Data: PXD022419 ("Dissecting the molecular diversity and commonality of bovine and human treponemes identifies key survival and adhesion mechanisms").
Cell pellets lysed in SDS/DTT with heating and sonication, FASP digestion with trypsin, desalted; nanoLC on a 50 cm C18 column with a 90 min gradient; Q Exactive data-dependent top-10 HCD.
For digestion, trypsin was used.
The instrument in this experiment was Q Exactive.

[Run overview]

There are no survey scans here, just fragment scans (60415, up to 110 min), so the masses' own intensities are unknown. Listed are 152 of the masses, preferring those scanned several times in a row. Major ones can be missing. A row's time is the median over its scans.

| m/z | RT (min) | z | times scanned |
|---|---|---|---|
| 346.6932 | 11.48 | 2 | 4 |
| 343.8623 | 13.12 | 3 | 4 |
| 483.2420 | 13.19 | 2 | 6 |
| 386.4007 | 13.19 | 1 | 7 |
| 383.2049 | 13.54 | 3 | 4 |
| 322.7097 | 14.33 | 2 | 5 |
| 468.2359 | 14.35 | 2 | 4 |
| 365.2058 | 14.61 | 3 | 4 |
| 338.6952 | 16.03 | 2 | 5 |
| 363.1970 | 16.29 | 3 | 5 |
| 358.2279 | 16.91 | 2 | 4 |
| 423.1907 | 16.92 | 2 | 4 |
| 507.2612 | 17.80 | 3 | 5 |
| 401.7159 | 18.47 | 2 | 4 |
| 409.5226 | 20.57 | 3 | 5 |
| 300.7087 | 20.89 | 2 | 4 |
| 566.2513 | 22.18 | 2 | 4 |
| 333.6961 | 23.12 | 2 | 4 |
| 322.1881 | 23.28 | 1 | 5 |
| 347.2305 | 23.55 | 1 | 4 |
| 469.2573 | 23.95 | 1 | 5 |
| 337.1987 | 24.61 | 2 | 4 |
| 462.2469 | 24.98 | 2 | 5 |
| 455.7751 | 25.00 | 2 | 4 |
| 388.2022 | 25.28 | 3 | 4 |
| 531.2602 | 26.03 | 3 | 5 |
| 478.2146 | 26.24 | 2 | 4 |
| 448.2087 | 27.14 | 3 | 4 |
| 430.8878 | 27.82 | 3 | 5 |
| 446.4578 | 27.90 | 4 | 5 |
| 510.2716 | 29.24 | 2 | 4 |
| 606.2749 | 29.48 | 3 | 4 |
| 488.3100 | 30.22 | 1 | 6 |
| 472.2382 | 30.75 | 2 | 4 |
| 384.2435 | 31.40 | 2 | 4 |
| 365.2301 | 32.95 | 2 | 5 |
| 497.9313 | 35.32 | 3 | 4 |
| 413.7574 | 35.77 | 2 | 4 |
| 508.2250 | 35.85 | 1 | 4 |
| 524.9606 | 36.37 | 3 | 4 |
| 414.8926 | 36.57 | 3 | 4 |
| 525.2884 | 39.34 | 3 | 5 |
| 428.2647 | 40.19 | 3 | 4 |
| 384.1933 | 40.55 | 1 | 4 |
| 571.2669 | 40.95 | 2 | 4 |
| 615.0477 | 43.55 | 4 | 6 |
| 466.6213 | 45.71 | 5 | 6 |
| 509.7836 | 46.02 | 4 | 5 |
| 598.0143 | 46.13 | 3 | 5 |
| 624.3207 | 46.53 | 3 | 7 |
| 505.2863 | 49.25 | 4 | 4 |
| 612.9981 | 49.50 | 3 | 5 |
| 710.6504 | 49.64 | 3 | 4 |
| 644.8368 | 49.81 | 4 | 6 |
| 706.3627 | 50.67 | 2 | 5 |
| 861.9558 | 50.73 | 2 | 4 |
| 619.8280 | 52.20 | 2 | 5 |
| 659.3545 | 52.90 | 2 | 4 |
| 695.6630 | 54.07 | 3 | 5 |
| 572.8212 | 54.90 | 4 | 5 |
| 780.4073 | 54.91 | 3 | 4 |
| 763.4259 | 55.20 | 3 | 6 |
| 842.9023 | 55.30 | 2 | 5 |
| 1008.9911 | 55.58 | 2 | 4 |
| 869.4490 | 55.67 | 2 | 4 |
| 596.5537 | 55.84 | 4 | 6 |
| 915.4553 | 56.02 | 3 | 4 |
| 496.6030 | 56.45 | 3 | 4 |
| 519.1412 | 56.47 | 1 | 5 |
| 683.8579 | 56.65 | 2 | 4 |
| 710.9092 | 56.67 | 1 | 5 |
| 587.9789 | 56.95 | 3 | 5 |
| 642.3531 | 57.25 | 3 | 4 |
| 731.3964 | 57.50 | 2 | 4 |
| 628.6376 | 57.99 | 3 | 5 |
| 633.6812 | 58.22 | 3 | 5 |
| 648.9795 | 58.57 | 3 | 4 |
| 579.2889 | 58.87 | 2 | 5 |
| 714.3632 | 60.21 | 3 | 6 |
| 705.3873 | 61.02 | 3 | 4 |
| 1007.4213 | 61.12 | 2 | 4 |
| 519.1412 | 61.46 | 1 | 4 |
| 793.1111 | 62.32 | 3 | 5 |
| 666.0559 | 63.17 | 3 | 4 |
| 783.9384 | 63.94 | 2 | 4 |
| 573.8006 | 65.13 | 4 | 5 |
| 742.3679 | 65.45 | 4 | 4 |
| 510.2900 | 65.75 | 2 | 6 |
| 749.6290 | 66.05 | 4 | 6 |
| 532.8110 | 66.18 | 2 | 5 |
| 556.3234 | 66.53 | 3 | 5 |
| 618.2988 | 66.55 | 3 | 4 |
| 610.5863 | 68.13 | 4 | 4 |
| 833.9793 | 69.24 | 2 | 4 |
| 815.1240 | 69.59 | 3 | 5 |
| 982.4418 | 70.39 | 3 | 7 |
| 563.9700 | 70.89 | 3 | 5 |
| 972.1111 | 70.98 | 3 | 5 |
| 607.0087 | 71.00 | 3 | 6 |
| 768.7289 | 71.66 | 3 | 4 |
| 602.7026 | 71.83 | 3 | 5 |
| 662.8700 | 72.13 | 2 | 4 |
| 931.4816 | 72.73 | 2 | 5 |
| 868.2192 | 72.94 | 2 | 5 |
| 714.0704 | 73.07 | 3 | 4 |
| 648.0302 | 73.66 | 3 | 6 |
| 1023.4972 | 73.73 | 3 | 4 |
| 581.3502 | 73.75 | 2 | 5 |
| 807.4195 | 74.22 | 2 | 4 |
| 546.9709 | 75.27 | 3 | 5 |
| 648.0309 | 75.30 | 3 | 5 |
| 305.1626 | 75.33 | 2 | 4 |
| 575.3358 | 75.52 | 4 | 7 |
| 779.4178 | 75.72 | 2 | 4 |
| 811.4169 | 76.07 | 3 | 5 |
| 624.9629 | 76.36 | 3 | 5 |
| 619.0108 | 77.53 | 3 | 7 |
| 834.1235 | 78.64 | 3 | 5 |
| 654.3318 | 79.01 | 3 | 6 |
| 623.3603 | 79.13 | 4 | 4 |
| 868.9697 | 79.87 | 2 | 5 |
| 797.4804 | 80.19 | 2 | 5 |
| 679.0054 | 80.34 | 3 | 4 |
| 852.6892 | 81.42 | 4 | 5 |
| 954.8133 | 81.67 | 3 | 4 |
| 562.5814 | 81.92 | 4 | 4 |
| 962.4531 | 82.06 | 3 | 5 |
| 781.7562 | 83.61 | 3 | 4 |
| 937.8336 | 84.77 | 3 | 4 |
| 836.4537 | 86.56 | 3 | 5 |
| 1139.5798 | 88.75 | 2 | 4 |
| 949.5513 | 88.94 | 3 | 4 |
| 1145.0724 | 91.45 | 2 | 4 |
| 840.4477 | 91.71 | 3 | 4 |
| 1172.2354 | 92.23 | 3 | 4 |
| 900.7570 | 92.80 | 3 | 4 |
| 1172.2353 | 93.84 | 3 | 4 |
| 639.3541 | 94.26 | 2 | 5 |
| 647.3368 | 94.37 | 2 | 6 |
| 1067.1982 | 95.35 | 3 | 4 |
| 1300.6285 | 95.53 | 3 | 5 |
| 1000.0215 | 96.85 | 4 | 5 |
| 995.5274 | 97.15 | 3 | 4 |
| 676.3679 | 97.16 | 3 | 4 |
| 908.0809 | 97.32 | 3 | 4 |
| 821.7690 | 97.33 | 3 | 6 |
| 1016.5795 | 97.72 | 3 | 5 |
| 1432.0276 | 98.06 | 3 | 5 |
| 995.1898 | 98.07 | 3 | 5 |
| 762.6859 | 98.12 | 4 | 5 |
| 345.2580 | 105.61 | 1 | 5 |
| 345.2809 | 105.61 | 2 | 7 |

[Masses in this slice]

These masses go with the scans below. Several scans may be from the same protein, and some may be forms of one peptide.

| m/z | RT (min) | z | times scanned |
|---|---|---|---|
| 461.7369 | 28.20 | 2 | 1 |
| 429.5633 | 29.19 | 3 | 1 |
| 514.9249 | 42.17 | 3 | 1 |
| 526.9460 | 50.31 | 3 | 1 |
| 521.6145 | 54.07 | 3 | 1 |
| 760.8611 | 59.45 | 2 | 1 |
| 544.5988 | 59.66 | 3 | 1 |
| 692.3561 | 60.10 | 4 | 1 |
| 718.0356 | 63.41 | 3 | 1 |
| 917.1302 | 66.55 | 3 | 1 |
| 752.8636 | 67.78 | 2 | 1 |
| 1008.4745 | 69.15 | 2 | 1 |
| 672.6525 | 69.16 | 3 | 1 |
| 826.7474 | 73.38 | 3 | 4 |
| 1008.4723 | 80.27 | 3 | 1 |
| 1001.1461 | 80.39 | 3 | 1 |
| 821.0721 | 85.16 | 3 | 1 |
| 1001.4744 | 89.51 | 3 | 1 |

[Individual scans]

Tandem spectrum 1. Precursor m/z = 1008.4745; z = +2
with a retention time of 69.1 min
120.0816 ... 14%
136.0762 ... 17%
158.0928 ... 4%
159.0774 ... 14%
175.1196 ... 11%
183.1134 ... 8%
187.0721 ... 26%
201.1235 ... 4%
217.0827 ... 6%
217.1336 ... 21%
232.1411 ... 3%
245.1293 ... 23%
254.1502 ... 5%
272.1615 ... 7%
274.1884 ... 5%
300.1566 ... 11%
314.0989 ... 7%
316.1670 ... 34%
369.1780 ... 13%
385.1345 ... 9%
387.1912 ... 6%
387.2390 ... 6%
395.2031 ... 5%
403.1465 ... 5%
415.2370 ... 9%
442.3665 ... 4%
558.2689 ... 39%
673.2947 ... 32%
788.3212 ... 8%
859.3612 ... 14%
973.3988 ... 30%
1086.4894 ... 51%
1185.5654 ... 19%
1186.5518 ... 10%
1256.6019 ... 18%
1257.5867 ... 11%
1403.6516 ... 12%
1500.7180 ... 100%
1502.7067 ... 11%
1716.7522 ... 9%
Sequences that fit:
#1 DAISEPFAVINADDYYGR: almost certain
Fragment annotation: Imm-F 120.0816, Imm-Y 136.0762, y1-NH3 158.0928, a2 159.0774, y1 175.1196, int(IS-H2O) 183.1134, b2 187.0721, int(IS) 201.1235, int(SE) 217.0827, int(PF-CO) 217.1336, y2 232.1411, int(PF) 245.1293, a3 272.1615, b3 300.1566, int(PFA) 316.1670, b4-H2O 369.1780, b4 387.1912, y3 395.2031, int(PFAV) 415.2370, y4 558.2689, y5 673.2947, y6 788.3212, y7 859.3612, y8 973.3988, y9 1086.4894, y10 1185.5654, y11 1256.6019, y12 1403.6516, y13 1500.7180

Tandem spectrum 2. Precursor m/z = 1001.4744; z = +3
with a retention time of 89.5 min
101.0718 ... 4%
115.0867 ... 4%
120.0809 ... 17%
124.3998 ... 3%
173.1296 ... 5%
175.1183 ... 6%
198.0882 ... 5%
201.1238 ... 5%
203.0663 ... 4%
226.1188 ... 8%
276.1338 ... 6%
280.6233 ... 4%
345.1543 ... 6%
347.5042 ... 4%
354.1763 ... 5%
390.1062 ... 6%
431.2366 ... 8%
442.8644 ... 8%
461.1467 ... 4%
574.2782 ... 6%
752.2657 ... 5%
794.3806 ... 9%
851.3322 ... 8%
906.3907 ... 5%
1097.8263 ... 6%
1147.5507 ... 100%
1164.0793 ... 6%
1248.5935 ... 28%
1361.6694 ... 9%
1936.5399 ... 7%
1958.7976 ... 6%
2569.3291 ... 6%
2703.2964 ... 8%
Sequences that fit:
#1 NC(cam)N(deam)AQYVFQSLDSLLTPQQFSEAANR: about even
#2 N(deam)C(cam)NAQYVFQSLDSLLTPQQFSEAANR: about even
Fragment annotation (first sequence): Imm-Q 101.0718, Imm-F 120.0809, int(SL-CO) 173.1296, y1 175.1183, int(SL) 201.1238, int(DS) 203.0663, int(PQ) 226.1188, int(FQ) 276.1338, int(PQQ) 354.1763, b3 390.1062, y4 431.2366, b4 461.1467, y10++ 574.2782, b6 752.2657, y7 794.3806, b7 851.3322, y10 1147.5507, y11 1248.5935, y12 1361.6694

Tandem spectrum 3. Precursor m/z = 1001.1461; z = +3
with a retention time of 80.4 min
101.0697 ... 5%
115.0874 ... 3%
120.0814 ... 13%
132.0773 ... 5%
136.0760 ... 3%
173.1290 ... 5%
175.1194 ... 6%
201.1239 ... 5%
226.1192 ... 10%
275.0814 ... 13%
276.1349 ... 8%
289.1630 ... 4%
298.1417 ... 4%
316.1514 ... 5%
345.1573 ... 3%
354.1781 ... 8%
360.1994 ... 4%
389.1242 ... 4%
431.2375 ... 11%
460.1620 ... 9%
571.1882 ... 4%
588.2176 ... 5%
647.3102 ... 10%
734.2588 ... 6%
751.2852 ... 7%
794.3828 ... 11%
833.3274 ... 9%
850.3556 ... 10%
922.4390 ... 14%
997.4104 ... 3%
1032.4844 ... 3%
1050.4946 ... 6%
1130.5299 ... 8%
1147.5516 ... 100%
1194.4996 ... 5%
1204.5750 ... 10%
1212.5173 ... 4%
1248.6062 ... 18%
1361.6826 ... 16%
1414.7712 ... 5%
Sequences that fit:
#1 NC(cam)NAQYVFQSLDSLLTPQQFSEAANR: almost certain
Fragment annotation: Imm-Q 101.0697, Imm-F 120.0814, Imm-Y 136.0760, int(SL-CO) 173.1290, y1 175.1194, int(SL) 201.1239, int(PQ) 226.1192, b2 275.0814, int(FQ) 276.1349, y2 289.1630, int(SLD-H2O) 298.1417, int(SLD) 316.1514, int(PQQ) 354.1781, y3 360.1994, b3 389.1242, y4 431.2375, b4 460.1620, b5-NH3 571.1882, b5 588.2176, y6 647.3102, b6-NH3 734.2588, b6 751.2852, y7 794.3828, b7-NH3 833.3274, b7 850.3556, y8 922.4390, y9-H2O 1032.4844, y9 1050.4946, y10-NH3 1130.5299, y10 1147.5516, b10-H2O 1194.4996, b10 1212.5173, y11 1248.6062, y12 1361.6826

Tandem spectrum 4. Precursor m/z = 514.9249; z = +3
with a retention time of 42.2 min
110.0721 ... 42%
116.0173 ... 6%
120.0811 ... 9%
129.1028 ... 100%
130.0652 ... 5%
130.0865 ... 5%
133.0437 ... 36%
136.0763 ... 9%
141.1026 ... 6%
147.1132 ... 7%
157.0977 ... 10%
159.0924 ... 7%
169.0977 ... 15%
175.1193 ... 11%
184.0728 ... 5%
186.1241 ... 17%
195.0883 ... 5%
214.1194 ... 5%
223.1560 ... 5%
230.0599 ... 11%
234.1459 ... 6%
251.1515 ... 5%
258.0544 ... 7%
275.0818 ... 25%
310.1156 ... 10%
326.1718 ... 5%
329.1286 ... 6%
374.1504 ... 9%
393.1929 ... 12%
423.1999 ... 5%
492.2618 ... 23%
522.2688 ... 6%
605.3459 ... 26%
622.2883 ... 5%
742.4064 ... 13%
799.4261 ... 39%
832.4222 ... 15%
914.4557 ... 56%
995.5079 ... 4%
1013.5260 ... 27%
Sequences that fit:
#1 GVC(cam)NVVN(deam)GHLVSMR: almost certain
Fragment annotation: Imm-H 110.0721, a2 129.1028, Imm-C(cam) 133.0437, b2 157.0977, y1 175.1193, int(NV-CO) 186.1241, int(GH) 195.0883, int(NV) 214.1194, int(HL-CO) 223.1560, int(HL) 251.1515, int(C(cam)N) 275.0818, int(N(deam)GH) 310.1156, int(VC(cam)N) 374.1504, y3 393.1929, int(N(deam)GHL) 423.1999, y4 492.2618, y5 605.3459, y6 742.4064, y7 799.4261, y8 914.4557, y9-H2O 995.5079, y9 1013.5260

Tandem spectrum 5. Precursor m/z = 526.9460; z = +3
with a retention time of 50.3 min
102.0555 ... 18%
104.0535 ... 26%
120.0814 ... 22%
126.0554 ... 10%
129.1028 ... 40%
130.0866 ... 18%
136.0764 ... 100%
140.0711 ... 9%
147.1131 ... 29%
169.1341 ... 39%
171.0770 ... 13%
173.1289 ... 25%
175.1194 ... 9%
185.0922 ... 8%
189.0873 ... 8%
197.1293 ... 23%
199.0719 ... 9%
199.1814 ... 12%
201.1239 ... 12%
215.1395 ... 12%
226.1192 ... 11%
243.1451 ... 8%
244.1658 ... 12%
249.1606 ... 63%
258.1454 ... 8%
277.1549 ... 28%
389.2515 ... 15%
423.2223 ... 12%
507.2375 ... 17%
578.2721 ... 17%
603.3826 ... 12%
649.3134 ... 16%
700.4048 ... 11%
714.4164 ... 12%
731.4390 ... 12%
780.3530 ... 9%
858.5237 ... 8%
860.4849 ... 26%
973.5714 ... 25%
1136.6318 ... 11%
Sequences that fit:
#1 M(ox)KPTLLVMAAGMGSR: highly likely
Fragment annotation: Imm-M 104.0535, y1 175.1194, y5 507.2375, y6 578.2721, y7 649.3134, b6 700.4048, y8 780.3530
Further peaks fit a co-eluting peptide: ESILYLEQTLNKK (3+), giving y1 147.1131, y3 389.2515, y5 603.3826, y6 731.4390, y7 860.4849, y8 973.5714, y9 1136.6318

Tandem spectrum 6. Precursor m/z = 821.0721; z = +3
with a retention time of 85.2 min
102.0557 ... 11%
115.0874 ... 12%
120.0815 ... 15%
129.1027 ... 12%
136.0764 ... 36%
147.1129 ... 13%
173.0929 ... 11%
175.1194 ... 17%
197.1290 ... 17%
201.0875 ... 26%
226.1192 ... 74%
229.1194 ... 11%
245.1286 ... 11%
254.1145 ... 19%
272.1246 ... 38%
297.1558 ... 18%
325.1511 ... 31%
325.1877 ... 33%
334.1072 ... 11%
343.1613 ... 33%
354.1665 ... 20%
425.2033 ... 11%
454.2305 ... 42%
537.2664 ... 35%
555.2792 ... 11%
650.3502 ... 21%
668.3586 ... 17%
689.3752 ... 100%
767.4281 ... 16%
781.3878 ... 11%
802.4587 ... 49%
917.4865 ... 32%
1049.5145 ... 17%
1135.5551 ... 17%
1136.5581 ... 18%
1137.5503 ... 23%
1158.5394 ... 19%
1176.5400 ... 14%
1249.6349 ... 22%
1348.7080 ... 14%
Sequences that fit:
#1 (pyro)-QIEAVGIHDETLLDYAVFDAMK: about even
Fragment annotation: Imm-E 102.0557, Imm-F 120.0815, y1-H2O 129.1027, Imm-Y 136.0764, y1 147.1129, a2 197.1290, b3 354.1665, b4 425.2033, y7 781.3878, b11-H2O 1158.5394

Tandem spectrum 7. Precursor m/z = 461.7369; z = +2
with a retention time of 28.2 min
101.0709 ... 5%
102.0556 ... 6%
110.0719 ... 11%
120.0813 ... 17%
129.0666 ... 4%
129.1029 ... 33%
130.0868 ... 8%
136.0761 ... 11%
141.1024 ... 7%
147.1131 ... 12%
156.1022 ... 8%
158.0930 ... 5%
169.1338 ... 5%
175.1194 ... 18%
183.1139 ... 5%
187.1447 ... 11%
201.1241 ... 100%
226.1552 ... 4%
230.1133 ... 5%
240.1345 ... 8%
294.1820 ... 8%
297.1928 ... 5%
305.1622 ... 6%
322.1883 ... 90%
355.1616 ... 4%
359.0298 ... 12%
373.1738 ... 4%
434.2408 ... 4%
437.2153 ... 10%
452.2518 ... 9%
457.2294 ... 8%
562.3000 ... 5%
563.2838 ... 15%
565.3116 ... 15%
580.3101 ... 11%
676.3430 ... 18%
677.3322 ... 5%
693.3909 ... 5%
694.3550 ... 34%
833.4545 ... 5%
Sequences that fit:
#1 DIEKDFR: almost certain
Fragment annotation: Imm-E 102.0556, Imm-F 120.0813, y1-NH3 158.0930, y1 175.1194, a2 201.1241, y2-NH3 305.1622, y2 322.1883, int(EKD-H2O) 355.1616, int(EKD) 373.1738, y3 437.2153, y4 565.3116, y5-H2O 676.3430, y5-NH3 677.3322, y5 694.3550
Further peaks fit a co-eluting peptide: AGTIQGTFK (2+), giving b2 129.0666, y1 147.1131, b3 230.1133, y2 294.1820, y4 452.2518, y5 580.3101, y6 693.3909

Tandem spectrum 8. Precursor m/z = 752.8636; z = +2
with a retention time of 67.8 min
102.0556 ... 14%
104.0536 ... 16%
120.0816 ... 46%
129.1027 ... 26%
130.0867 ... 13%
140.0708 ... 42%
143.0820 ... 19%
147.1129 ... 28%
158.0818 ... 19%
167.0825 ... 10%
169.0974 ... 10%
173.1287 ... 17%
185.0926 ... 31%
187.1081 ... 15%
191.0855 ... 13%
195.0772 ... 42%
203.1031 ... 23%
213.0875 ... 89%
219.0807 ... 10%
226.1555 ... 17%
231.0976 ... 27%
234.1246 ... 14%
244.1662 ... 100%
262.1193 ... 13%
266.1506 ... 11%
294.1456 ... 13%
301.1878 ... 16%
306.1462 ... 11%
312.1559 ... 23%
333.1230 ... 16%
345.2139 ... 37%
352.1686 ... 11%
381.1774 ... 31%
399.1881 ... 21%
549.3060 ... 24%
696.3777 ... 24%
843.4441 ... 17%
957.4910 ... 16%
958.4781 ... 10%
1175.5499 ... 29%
Sequences that fit:
#1 ETVSMNFFGFTPK: almost certain
Fragment annotation: a1 102.0556, Imm-M 104.0536, Imm-F 120.0816, y1-H2O 129.1027, y1-NH3 130.0867, y1 147.1129, int(VS-H2O) 169.0974, int(VS) 187.1081, int(SM-CO) 191.0855, a2 203.1031, b2-H2O 213.0875, int(SM) 219.0807, y2-H2O 226.1555, b2 231.0976, int(NF-CO) 234.1246, y2 244.1662, int(NF) 262.1193, int(GFT) 306.1462, b3-H2O 312.1559, int(SMN) 333.1230, y3 345.2139, int(FFG) 352.1686, b4-H2O 399.1881, y5 549.3060, y6 696.3777, y7 843.4441, y8 957.4910, y10 1175.5499

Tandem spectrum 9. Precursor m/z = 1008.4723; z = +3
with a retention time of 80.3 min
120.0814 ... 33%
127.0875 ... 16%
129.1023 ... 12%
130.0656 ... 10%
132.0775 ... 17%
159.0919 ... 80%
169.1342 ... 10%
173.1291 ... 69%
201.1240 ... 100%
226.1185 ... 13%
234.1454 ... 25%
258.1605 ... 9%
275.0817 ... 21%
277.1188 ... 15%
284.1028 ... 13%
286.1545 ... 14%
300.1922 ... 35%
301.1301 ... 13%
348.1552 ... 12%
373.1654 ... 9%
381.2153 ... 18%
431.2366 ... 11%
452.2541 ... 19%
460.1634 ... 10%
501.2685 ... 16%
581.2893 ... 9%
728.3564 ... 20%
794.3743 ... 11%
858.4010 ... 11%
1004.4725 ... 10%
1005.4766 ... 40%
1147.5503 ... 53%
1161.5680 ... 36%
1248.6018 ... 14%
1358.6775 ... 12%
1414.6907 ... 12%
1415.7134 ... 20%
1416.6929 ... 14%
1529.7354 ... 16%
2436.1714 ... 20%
Sequences that fit:
#1 NC(cam)NAQYVFQSLDSLLTPQQFSEAANR with a sodium ion in place of a proton (+21.982 Da) (unlocalised): about even
Fragment annotation: Imm-F 120.0814, b2 275.0817, y4 431.2366, b4 460.1634, y7 794.3743, y18-NH3++ 1005.4766, y10 1147.5503, y11 1248.6018, y21 2436.1714

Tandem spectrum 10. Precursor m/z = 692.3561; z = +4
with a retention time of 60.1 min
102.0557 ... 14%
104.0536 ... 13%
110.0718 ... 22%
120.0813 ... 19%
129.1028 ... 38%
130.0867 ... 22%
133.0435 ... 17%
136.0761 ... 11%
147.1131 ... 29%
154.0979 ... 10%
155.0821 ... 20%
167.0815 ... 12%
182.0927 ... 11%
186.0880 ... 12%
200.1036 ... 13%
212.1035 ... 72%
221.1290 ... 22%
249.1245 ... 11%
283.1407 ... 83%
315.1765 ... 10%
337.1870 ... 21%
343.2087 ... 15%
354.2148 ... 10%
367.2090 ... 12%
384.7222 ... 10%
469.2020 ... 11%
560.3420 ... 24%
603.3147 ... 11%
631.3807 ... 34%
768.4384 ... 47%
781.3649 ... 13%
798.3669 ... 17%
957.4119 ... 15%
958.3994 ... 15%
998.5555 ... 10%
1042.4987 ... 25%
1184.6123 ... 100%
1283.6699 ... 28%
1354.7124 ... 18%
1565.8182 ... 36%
Sequences that fit:
#1 QAASEKAEC(cam)LLPNAVGEMVHAGVGSIK: highly likely
Fragment annotation: Imm-E 102.0557, Imm-M 104.0536, Imm-H 110.0718, y1-H2O 129.1028, y1-NH3 130.0867, Imm-C(cam) 133.0435, y1 147.1131, b2-H2O 182.0927, int(NA) 186.0880, b2 200.1036, int(PN) 212.1035, int(PNA) 283.1407, y8++ 384.7222, b5-H2O 469.2020, y6 560.3420, y7 631.3807, y8 768.4384, b8-NH3 798.3669, b9-H2O 957.4119, b9-NH3 958.3994, y10 998.5555, y12 1184.6123, y13 1283.6699, y14 1354.7124, y16 1565.8182

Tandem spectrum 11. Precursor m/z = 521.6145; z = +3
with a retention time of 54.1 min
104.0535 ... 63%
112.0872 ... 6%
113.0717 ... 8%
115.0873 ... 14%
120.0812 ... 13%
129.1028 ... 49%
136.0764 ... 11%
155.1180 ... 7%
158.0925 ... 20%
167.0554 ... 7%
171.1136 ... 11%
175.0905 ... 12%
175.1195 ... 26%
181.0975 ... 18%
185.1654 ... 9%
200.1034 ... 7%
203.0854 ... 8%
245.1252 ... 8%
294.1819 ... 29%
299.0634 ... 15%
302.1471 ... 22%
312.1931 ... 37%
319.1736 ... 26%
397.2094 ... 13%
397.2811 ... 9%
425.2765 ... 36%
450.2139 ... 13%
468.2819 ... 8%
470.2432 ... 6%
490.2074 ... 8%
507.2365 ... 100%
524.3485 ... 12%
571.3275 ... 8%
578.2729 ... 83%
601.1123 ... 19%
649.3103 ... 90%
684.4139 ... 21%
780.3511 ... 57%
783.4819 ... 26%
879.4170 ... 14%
Against scan 5, this peptide measures about 15.99 Da lighter. The peaks in common include that scan's y1, y5, y6, y7 and y8. Shifted by that mass: scan 5's b6 to 684.4139.
Sequences that fit:
#1 MKPTLLVMAAGMGSR: almost certain
Fragment annotation: Imm-M 104.0535, Imm-R-NH3 112.0872, y1-NH3 158.0925, int(MA-CO) 175.0905, y1 175.1195, int(AAG) 200.1034, int(MA) 203.0854, y2-NH3 245.1252, int(PTL-H2O) 294.1819, y3-NH3 302.1471, int(PTL) 312.1931, y3 319.1736, int(PTLL) 425.2765, y4 450.2139, y5-NH3 490.2074, y5 507.2365, int(PTLLV) 524.3485, b5 571.3275, y6 578.2729, y7 649.3103, b6 684.4139, y8 780.3511, b7 783.4819, y9 879.4170

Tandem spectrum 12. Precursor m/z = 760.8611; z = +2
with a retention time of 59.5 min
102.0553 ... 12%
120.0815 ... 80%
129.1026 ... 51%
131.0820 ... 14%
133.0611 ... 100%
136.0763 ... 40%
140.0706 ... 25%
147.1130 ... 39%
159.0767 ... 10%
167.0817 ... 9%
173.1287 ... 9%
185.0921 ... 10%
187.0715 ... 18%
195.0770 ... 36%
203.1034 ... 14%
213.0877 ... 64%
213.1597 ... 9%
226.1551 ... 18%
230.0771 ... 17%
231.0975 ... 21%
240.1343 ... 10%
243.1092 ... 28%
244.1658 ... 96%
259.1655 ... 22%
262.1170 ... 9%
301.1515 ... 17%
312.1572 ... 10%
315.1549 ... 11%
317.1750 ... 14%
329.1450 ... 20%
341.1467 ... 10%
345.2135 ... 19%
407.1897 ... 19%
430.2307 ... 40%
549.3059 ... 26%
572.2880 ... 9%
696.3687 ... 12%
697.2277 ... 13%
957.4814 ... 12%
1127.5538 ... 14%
Against scan 8, this peptide measures about 15.99 Da heavier. Recurring here: scan 8's b2, y1, y2, y3, y5, y6 and y8.
Sequences that fit:
#1 ETVSM(ox)NFFGFTPK: almost certain
Fragment annotation: a1 102.0553, Imm-F 120.0815, y1-H2O 129.1026, y1 147.1130, a2 203.1034, b2-H2O 213.0877, y2-H2O 226.1551, b2 231.0975, y2 244.1658, int(NF) 262.1170, b3-H2O 312.1572, y3 345.2135, y5 549.3059, y6 696.3687, y8 957.4814, y10-CH4SO 1127.5538

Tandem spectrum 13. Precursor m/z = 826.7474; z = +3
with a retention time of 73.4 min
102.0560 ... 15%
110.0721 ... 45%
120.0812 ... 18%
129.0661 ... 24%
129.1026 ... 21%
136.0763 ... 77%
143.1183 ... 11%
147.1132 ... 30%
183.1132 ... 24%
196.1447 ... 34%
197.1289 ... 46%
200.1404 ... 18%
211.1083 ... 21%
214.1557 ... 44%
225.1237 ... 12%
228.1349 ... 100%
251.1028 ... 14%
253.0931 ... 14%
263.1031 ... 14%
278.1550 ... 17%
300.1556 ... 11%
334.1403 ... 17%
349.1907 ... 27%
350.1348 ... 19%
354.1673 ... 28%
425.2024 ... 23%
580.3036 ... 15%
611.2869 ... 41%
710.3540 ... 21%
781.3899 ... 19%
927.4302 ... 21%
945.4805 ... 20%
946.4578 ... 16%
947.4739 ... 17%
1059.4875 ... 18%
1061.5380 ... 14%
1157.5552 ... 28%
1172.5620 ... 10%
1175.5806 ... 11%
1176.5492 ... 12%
Sequences that fit:
#1 QIEAVGIHDETLLDYAVFDAMK: highly likely
Fragment annotation: Imm-E 102.0560, Imm-H 110.0721, Imm-F 120.0812, y1-H2O 129.1026, Imm-Y 136.0763, y1 147.1132, a2 214.1557, b2-NH3 225.1237, int(AVG) 228.1349, int(HD) 253.0931, int(FD) 263.1031, y2 278.1550, int(EAV) 300.1556, int(FDA) 334.1403, y3 349.1907, int(DYA) 350.1348, b3-NH3 354.1673, b4-NH3 425.2024, b6-H2O 580.3036, y5 611.2869, y6 710.3540, y7 781.3899, y8-NH3 927.4302, b9-H2O 945.4805, b9-NH3 946.4578, y9 1059.4875, b21-H2O++ 1157.5552, y10 1172.5620, y21++ 1175.5806, b11-NH3 1176.5492

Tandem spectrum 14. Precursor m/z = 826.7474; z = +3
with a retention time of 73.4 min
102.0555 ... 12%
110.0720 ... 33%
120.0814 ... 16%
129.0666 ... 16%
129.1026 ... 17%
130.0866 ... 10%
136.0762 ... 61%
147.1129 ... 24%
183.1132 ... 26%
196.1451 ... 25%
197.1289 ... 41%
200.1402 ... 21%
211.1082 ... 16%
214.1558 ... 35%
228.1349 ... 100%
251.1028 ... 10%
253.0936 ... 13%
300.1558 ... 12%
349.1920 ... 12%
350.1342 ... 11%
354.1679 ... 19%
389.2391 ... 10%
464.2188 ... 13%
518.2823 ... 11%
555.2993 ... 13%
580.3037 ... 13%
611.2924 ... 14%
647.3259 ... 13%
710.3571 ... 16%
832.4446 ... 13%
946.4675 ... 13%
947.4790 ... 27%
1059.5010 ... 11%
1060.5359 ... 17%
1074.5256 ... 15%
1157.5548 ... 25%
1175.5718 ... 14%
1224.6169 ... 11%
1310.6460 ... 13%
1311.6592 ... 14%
Same precursor as scan 13 and at about the same time. Recurring here: scan 13's y1, y3, y5, y6, y9 and y21++.
Sequences that fit:
#1 QIEAVGIHDETLLDYAVFDAMK: highly likely
Fragment annotation: Imm-E 102.0555, Imm-H 110.0720, Imm-F 120.0814, y1-H2O 129.1026, y1-NH3 130.0866, Imm-Y 136.0762, y1 147.1129, a2 214.1558, int(AVG) 228.1349, int(HD) 253.0936, int(EAV) 300.1558, y3 349.1920, int(DYA) 350.1342, b3-NH3 354.1679, y4 464.2188, b6-H2O 580.3037, y5 611.2924, y6 710.3571, b9-NH3 946.4675, y9 1059.5010, b10-H2O 1074.5256, b21-H2O++ 1157.5548, y21++ 1175.5718

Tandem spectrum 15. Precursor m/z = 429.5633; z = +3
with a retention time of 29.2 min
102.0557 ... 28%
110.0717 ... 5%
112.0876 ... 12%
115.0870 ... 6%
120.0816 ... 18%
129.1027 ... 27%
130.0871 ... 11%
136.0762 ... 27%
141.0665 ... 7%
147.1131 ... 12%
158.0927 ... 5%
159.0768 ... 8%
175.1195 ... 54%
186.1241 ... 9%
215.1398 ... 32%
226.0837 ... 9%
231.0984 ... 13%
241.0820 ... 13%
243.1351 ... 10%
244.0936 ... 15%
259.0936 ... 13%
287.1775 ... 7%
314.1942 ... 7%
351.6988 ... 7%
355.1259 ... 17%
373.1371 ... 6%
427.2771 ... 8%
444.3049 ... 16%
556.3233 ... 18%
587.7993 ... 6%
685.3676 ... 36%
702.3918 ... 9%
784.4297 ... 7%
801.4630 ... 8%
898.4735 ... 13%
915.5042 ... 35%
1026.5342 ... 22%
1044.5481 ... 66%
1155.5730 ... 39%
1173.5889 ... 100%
Sequences that fit:
#1 IEQGGVNISGGQK: highly likely
Fragment annotation: Imm-E 102.0557, y1-H2O 129.1027, y1-NH3 130.0871, y1 147.1131, a2 215.1398, b2 243.1351, y7-H2O 685.3676, y8-H2O 784.4297, b9 898.4735, y11-H2O 1026.5342, y11 1044.5481, y12-H2O 1155.5730, y12 1173.5889

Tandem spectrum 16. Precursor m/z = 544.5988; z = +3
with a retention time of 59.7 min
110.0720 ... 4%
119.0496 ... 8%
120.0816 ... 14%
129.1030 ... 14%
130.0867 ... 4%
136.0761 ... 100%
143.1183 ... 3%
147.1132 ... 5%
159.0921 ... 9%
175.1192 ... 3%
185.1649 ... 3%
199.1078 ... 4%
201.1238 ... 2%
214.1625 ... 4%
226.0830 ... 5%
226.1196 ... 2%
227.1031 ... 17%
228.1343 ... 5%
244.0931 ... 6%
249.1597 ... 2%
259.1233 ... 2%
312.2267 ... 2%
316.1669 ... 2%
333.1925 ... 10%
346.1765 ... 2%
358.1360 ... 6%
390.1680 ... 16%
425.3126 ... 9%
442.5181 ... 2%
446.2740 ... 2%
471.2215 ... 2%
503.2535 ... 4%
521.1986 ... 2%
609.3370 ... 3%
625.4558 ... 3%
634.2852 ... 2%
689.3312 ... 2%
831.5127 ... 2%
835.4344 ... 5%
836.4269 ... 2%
Sequences that fit:
#1 INENYYPEYLWK: almost certain
Fragment annotation: y1-H2O 129.1030, y1-NH3 130.0867, Imm-Y 136.0761, y1 147.1132, Imm-W 159.0921, int(PE-CO) 199.1078, int(NE-H2O) 226.0830, int(PE) 227.1031, b2 228.1343, int(NE) 244.0931, y2-NH3 316.1669, y2 333.1925, int(NEN) 358.1360, int(YPE) 390.1680, y3 446.2740, b4 471.2215, int(PEYL) 503.2535, int(NENY) 521.1986, y4 609.3370, b5 634.2852, int(PEYLW) 689.3312, y6 835.4344

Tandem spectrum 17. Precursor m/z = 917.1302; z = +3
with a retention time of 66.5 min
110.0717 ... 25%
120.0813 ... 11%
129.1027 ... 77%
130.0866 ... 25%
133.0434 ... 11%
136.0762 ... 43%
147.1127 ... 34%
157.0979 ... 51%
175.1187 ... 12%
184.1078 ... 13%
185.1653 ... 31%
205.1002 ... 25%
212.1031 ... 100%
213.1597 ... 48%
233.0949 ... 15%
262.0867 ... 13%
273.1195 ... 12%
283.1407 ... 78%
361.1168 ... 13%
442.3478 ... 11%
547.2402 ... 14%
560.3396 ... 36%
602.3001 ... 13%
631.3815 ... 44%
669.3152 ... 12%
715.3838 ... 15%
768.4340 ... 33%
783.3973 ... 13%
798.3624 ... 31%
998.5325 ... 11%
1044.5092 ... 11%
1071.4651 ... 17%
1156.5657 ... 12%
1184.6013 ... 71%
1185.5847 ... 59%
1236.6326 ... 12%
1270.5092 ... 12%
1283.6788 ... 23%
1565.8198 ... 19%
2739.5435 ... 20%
Against scan 10, the neutral mass is about 17.03 Da lighter. Recurring here: that scan's y1, y6, y7, y8, y12, y13 and y16.
Sequences that fit:
#1 (pyro)-QAASEKAEC(cam)LLPNAVGEMVHAGVGSIK: highly likely
Fragment annotation: Imm-H 110.0717, y1-H2O 129.1027, y1-NH3 130.0866, Imm-C(cam) 133.0434, y1 147.1127, int(PNA) 283.1407, int(AEC(cam)) 361.1168, y6 560.3396, y7 631.3815, b7 669.3152, y8 768.4340, b15++ 783.3973, b8 798.3624, y10 998.5325, b10 1071.4651, y12 1184.6013, y13 1283.6788, y16 1565.8198

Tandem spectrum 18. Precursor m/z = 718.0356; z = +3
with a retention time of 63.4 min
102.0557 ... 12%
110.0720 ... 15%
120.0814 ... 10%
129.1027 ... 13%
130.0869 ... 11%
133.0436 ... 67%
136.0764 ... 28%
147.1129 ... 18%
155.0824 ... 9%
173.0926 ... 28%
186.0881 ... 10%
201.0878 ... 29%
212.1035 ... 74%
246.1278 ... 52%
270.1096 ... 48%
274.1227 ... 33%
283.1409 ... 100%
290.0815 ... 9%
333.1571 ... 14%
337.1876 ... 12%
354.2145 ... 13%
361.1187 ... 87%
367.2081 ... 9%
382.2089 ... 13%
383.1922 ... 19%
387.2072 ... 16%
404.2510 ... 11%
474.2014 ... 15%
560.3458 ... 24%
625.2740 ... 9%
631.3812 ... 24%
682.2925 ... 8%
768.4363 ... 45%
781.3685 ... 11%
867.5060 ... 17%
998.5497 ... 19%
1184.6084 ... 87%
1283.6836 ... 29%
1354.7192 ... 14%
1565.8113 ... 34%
Compared with scan 10, the neutral mass is about 614.31 Da lighter. The peaks in common include that scan's y6, y7, y8, y10, y12, y13, y14 and y16.
Sequences that fit:
#1 AEC(cam)LLPNAVGEMVHAGVGSIK: almost certain
Fragment annotation: Imm-E 102.0557, Imm-H 110.0720, y1-H2O 129.1027, y1-NH3 130.0869, Imm-C(cam) 133.0436, y1 147.1129, a2 173.0926, int(NA) 186.0881, b2 201.0878, int(PN) 212.1035, int(C(cam)L-CO) 246.1278, int(C(cam)L) 274.1227, int(PNA) 283.1409, int(EC(cam)) 290.0815, b3 361.1187, int(PNAV) 382.2089, int(C(cam)LL) 387.2072, y4 404.2510, b4 474.2014, y6 560.3458, y7 631.3812, y8 768.4363, y9 867.5060, y10 998.5497, y12 1184.6084, y13 1283.6836, y14 1354.7192, y16 1565.8113

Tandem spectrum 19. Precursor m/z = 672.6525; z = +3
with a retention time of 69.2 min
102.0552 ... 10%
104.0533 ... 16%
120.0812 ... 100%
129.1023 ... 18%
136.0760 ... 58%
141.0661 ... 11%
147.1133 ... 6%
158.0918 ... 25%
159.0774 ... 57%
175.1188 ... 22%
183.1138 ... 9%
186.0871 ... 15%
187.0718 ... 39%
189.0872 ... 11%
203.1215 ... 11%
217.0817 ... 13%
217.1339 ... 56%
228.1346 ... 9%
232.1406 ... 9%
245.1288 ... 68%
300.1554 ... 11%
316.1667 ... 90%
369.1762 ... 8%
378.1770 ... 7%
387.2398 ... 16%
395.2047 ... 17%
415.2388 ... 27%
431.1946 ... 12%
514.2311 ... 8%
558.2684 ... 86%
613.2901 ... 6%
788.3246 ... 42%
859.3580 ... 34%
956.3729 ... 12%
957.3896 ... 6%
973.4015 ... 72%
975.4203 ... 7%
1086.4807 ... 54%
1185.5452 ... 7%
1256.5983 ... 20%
The same neutral mass as scan 1, in a different charge state and at about the same time. Shared peaks include scan 1's y3, y4, y6, y7, y8, y9, y10 and y11.
Sequences that fit:
#1 DAISEPFAVINADDYYGR: almost certain
Fragment annotation: Imm-E 102.0552, Imm-F 120.0812, Imm-Y 136.0760, y1-NH3 158.0918, a2 159.0774, y1 175.1188, int(NA) 186.0871, b2 187.0718, int(SE-CO) 189.0872, int(SE) 217.0817, int(PF-CO) 217.1339, int(IN) 228.1346, y2 232.1406, int(PF) 245.1288, b3 300.1554, int(PFA) 316.1667, b4-H2O 369.1762, y3-NH3 378.1770, y3 395.2047, y4 558.2684, b6 613.2901, y6 788.3246, y7 859.3580, y8-NH3 956.3729, y8 973.4015, y9 1086.4807, y10 1185.5452, y11 1256.5983

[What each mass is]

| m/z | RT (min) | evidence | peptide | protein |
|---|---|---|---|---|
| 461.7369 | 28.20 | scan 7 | DIEKDFR | Nucleotidyl transferase domain-containing protein (A0A0B7GYW3) |
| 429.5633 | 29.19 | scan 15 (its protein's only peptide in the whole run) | IEQGGVNISGGQK | ABC transporter ATP-binding protein/permease (S5ZUQ6) (rests on one peptide) |
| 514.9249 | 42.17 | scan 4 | GVC(cam)NVVN(deam)GHLVSMR | Nucleotidyl transferase domain-containing protein (A0A0B7GYW3) |
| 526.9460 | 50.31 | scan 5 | M(ox)KPTLLVMAAGMGSR | Nucleotidyl transferase domain-containing protein (A0A0B7GYW3) |
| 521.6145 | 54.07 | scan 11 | MKPTLLVMAAGMGSR | Nucleotidyl transferase domain-containing protein (A0A0B7GYW3) |
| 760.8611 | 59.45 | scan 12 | ETVSM(ox)NFFGFTPK | Nucleotidyl transferase domain-containing protein (A0A0B7GYW3) |
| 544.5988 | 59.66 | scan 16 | INENYYPEYLWK | Nucleotidyl transferase domain-containing protein (A0A0B7GYW3) |
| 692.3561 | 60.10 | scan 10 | QAASEKAEC(cam)LLPNAVGEMVHAGVGSIK | Nucleotidyl transferase domain-containing protein (A0A0B7GYW3) |
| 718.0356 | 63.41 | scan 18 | AEC(cam)LLPNAVGEMVHAGVGSIK | Nucleotidyl transferase domain-containing protein (A0A0B7GYW3) |
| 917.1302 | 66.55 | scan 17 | (pyro)-QAASEKAEC(cam)LLPNAVGEMVHAGVGSIK | Nucleotidyl transferase domain-containing protein (A0A0B7GYW3) |
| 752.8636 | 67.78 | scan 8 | ETVSMNFFGFTPK | Nucleotidyl transferase domain-containing protein (A0A0B7GYW3) |
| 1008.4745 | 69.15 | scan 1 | DAISEPFAVINADDYYGR | Nucleotidyl transferase domain-containing protein (A0A0B7GYW3) |
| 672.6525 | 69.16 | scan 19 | DAISEPFAVINADDYYGR | Nucleotidyl transferase domain-containing protein (A0A0B7GYW3) |
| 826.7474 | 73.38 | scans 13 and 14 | QIEAVGIHDETLLDYAVFDAMK | Nucleotidyl transferase domain-containing protein (A0A0B7GYW3) |
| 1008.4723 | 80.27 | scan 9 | NC(cam)NAQYVFQSLDSLLTPQQFSEAANR with a sodium ion in place of a proton (+21.982 Da); the site is not settled (only a guess) | Nucleotidyl transferase domain-containing protein (A0A0B7GYW3), if the peptide is right |
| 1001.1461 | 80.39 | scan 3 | NC(cam)NAQYVFQSLDSLLTPQQFSEAANR | Nucleotidyl transferase domain-containing protein (A0A0B7GYW3) |
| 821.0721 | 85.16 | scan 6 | (pyro)-QIEAVGIHDETLLDYAVFDAMK (uncertain) | Nucleotidyl transferase domain-containing protein (A0A0B7GYW3), if the peptide is right |
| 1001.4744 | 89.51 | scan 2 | NC(cam)N(deam)AQYVFQSLDSLLTPQQFSEAANR (site uncertain) | Nucleotidyl transferase domain-containing protein (A0A0B7GYW3) |

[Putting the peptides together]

- Scans 1, 2, 3, 4, 5, 7, 8, 10, 11, 12, 13, 14, 16, 17, 18 and 19: 10 peptides of Nucleotidyl transferase domain-containing protein (FUT82_15020, A0A0B7GYW3, Treponema phagedenis). These scans cover residues 1-15, 21-42, 55-61, 71-96, 111-128, 168-181, 212-224, 240-266 and 294-305 of its 305 residues. Scans 6 and 9 may belong here too.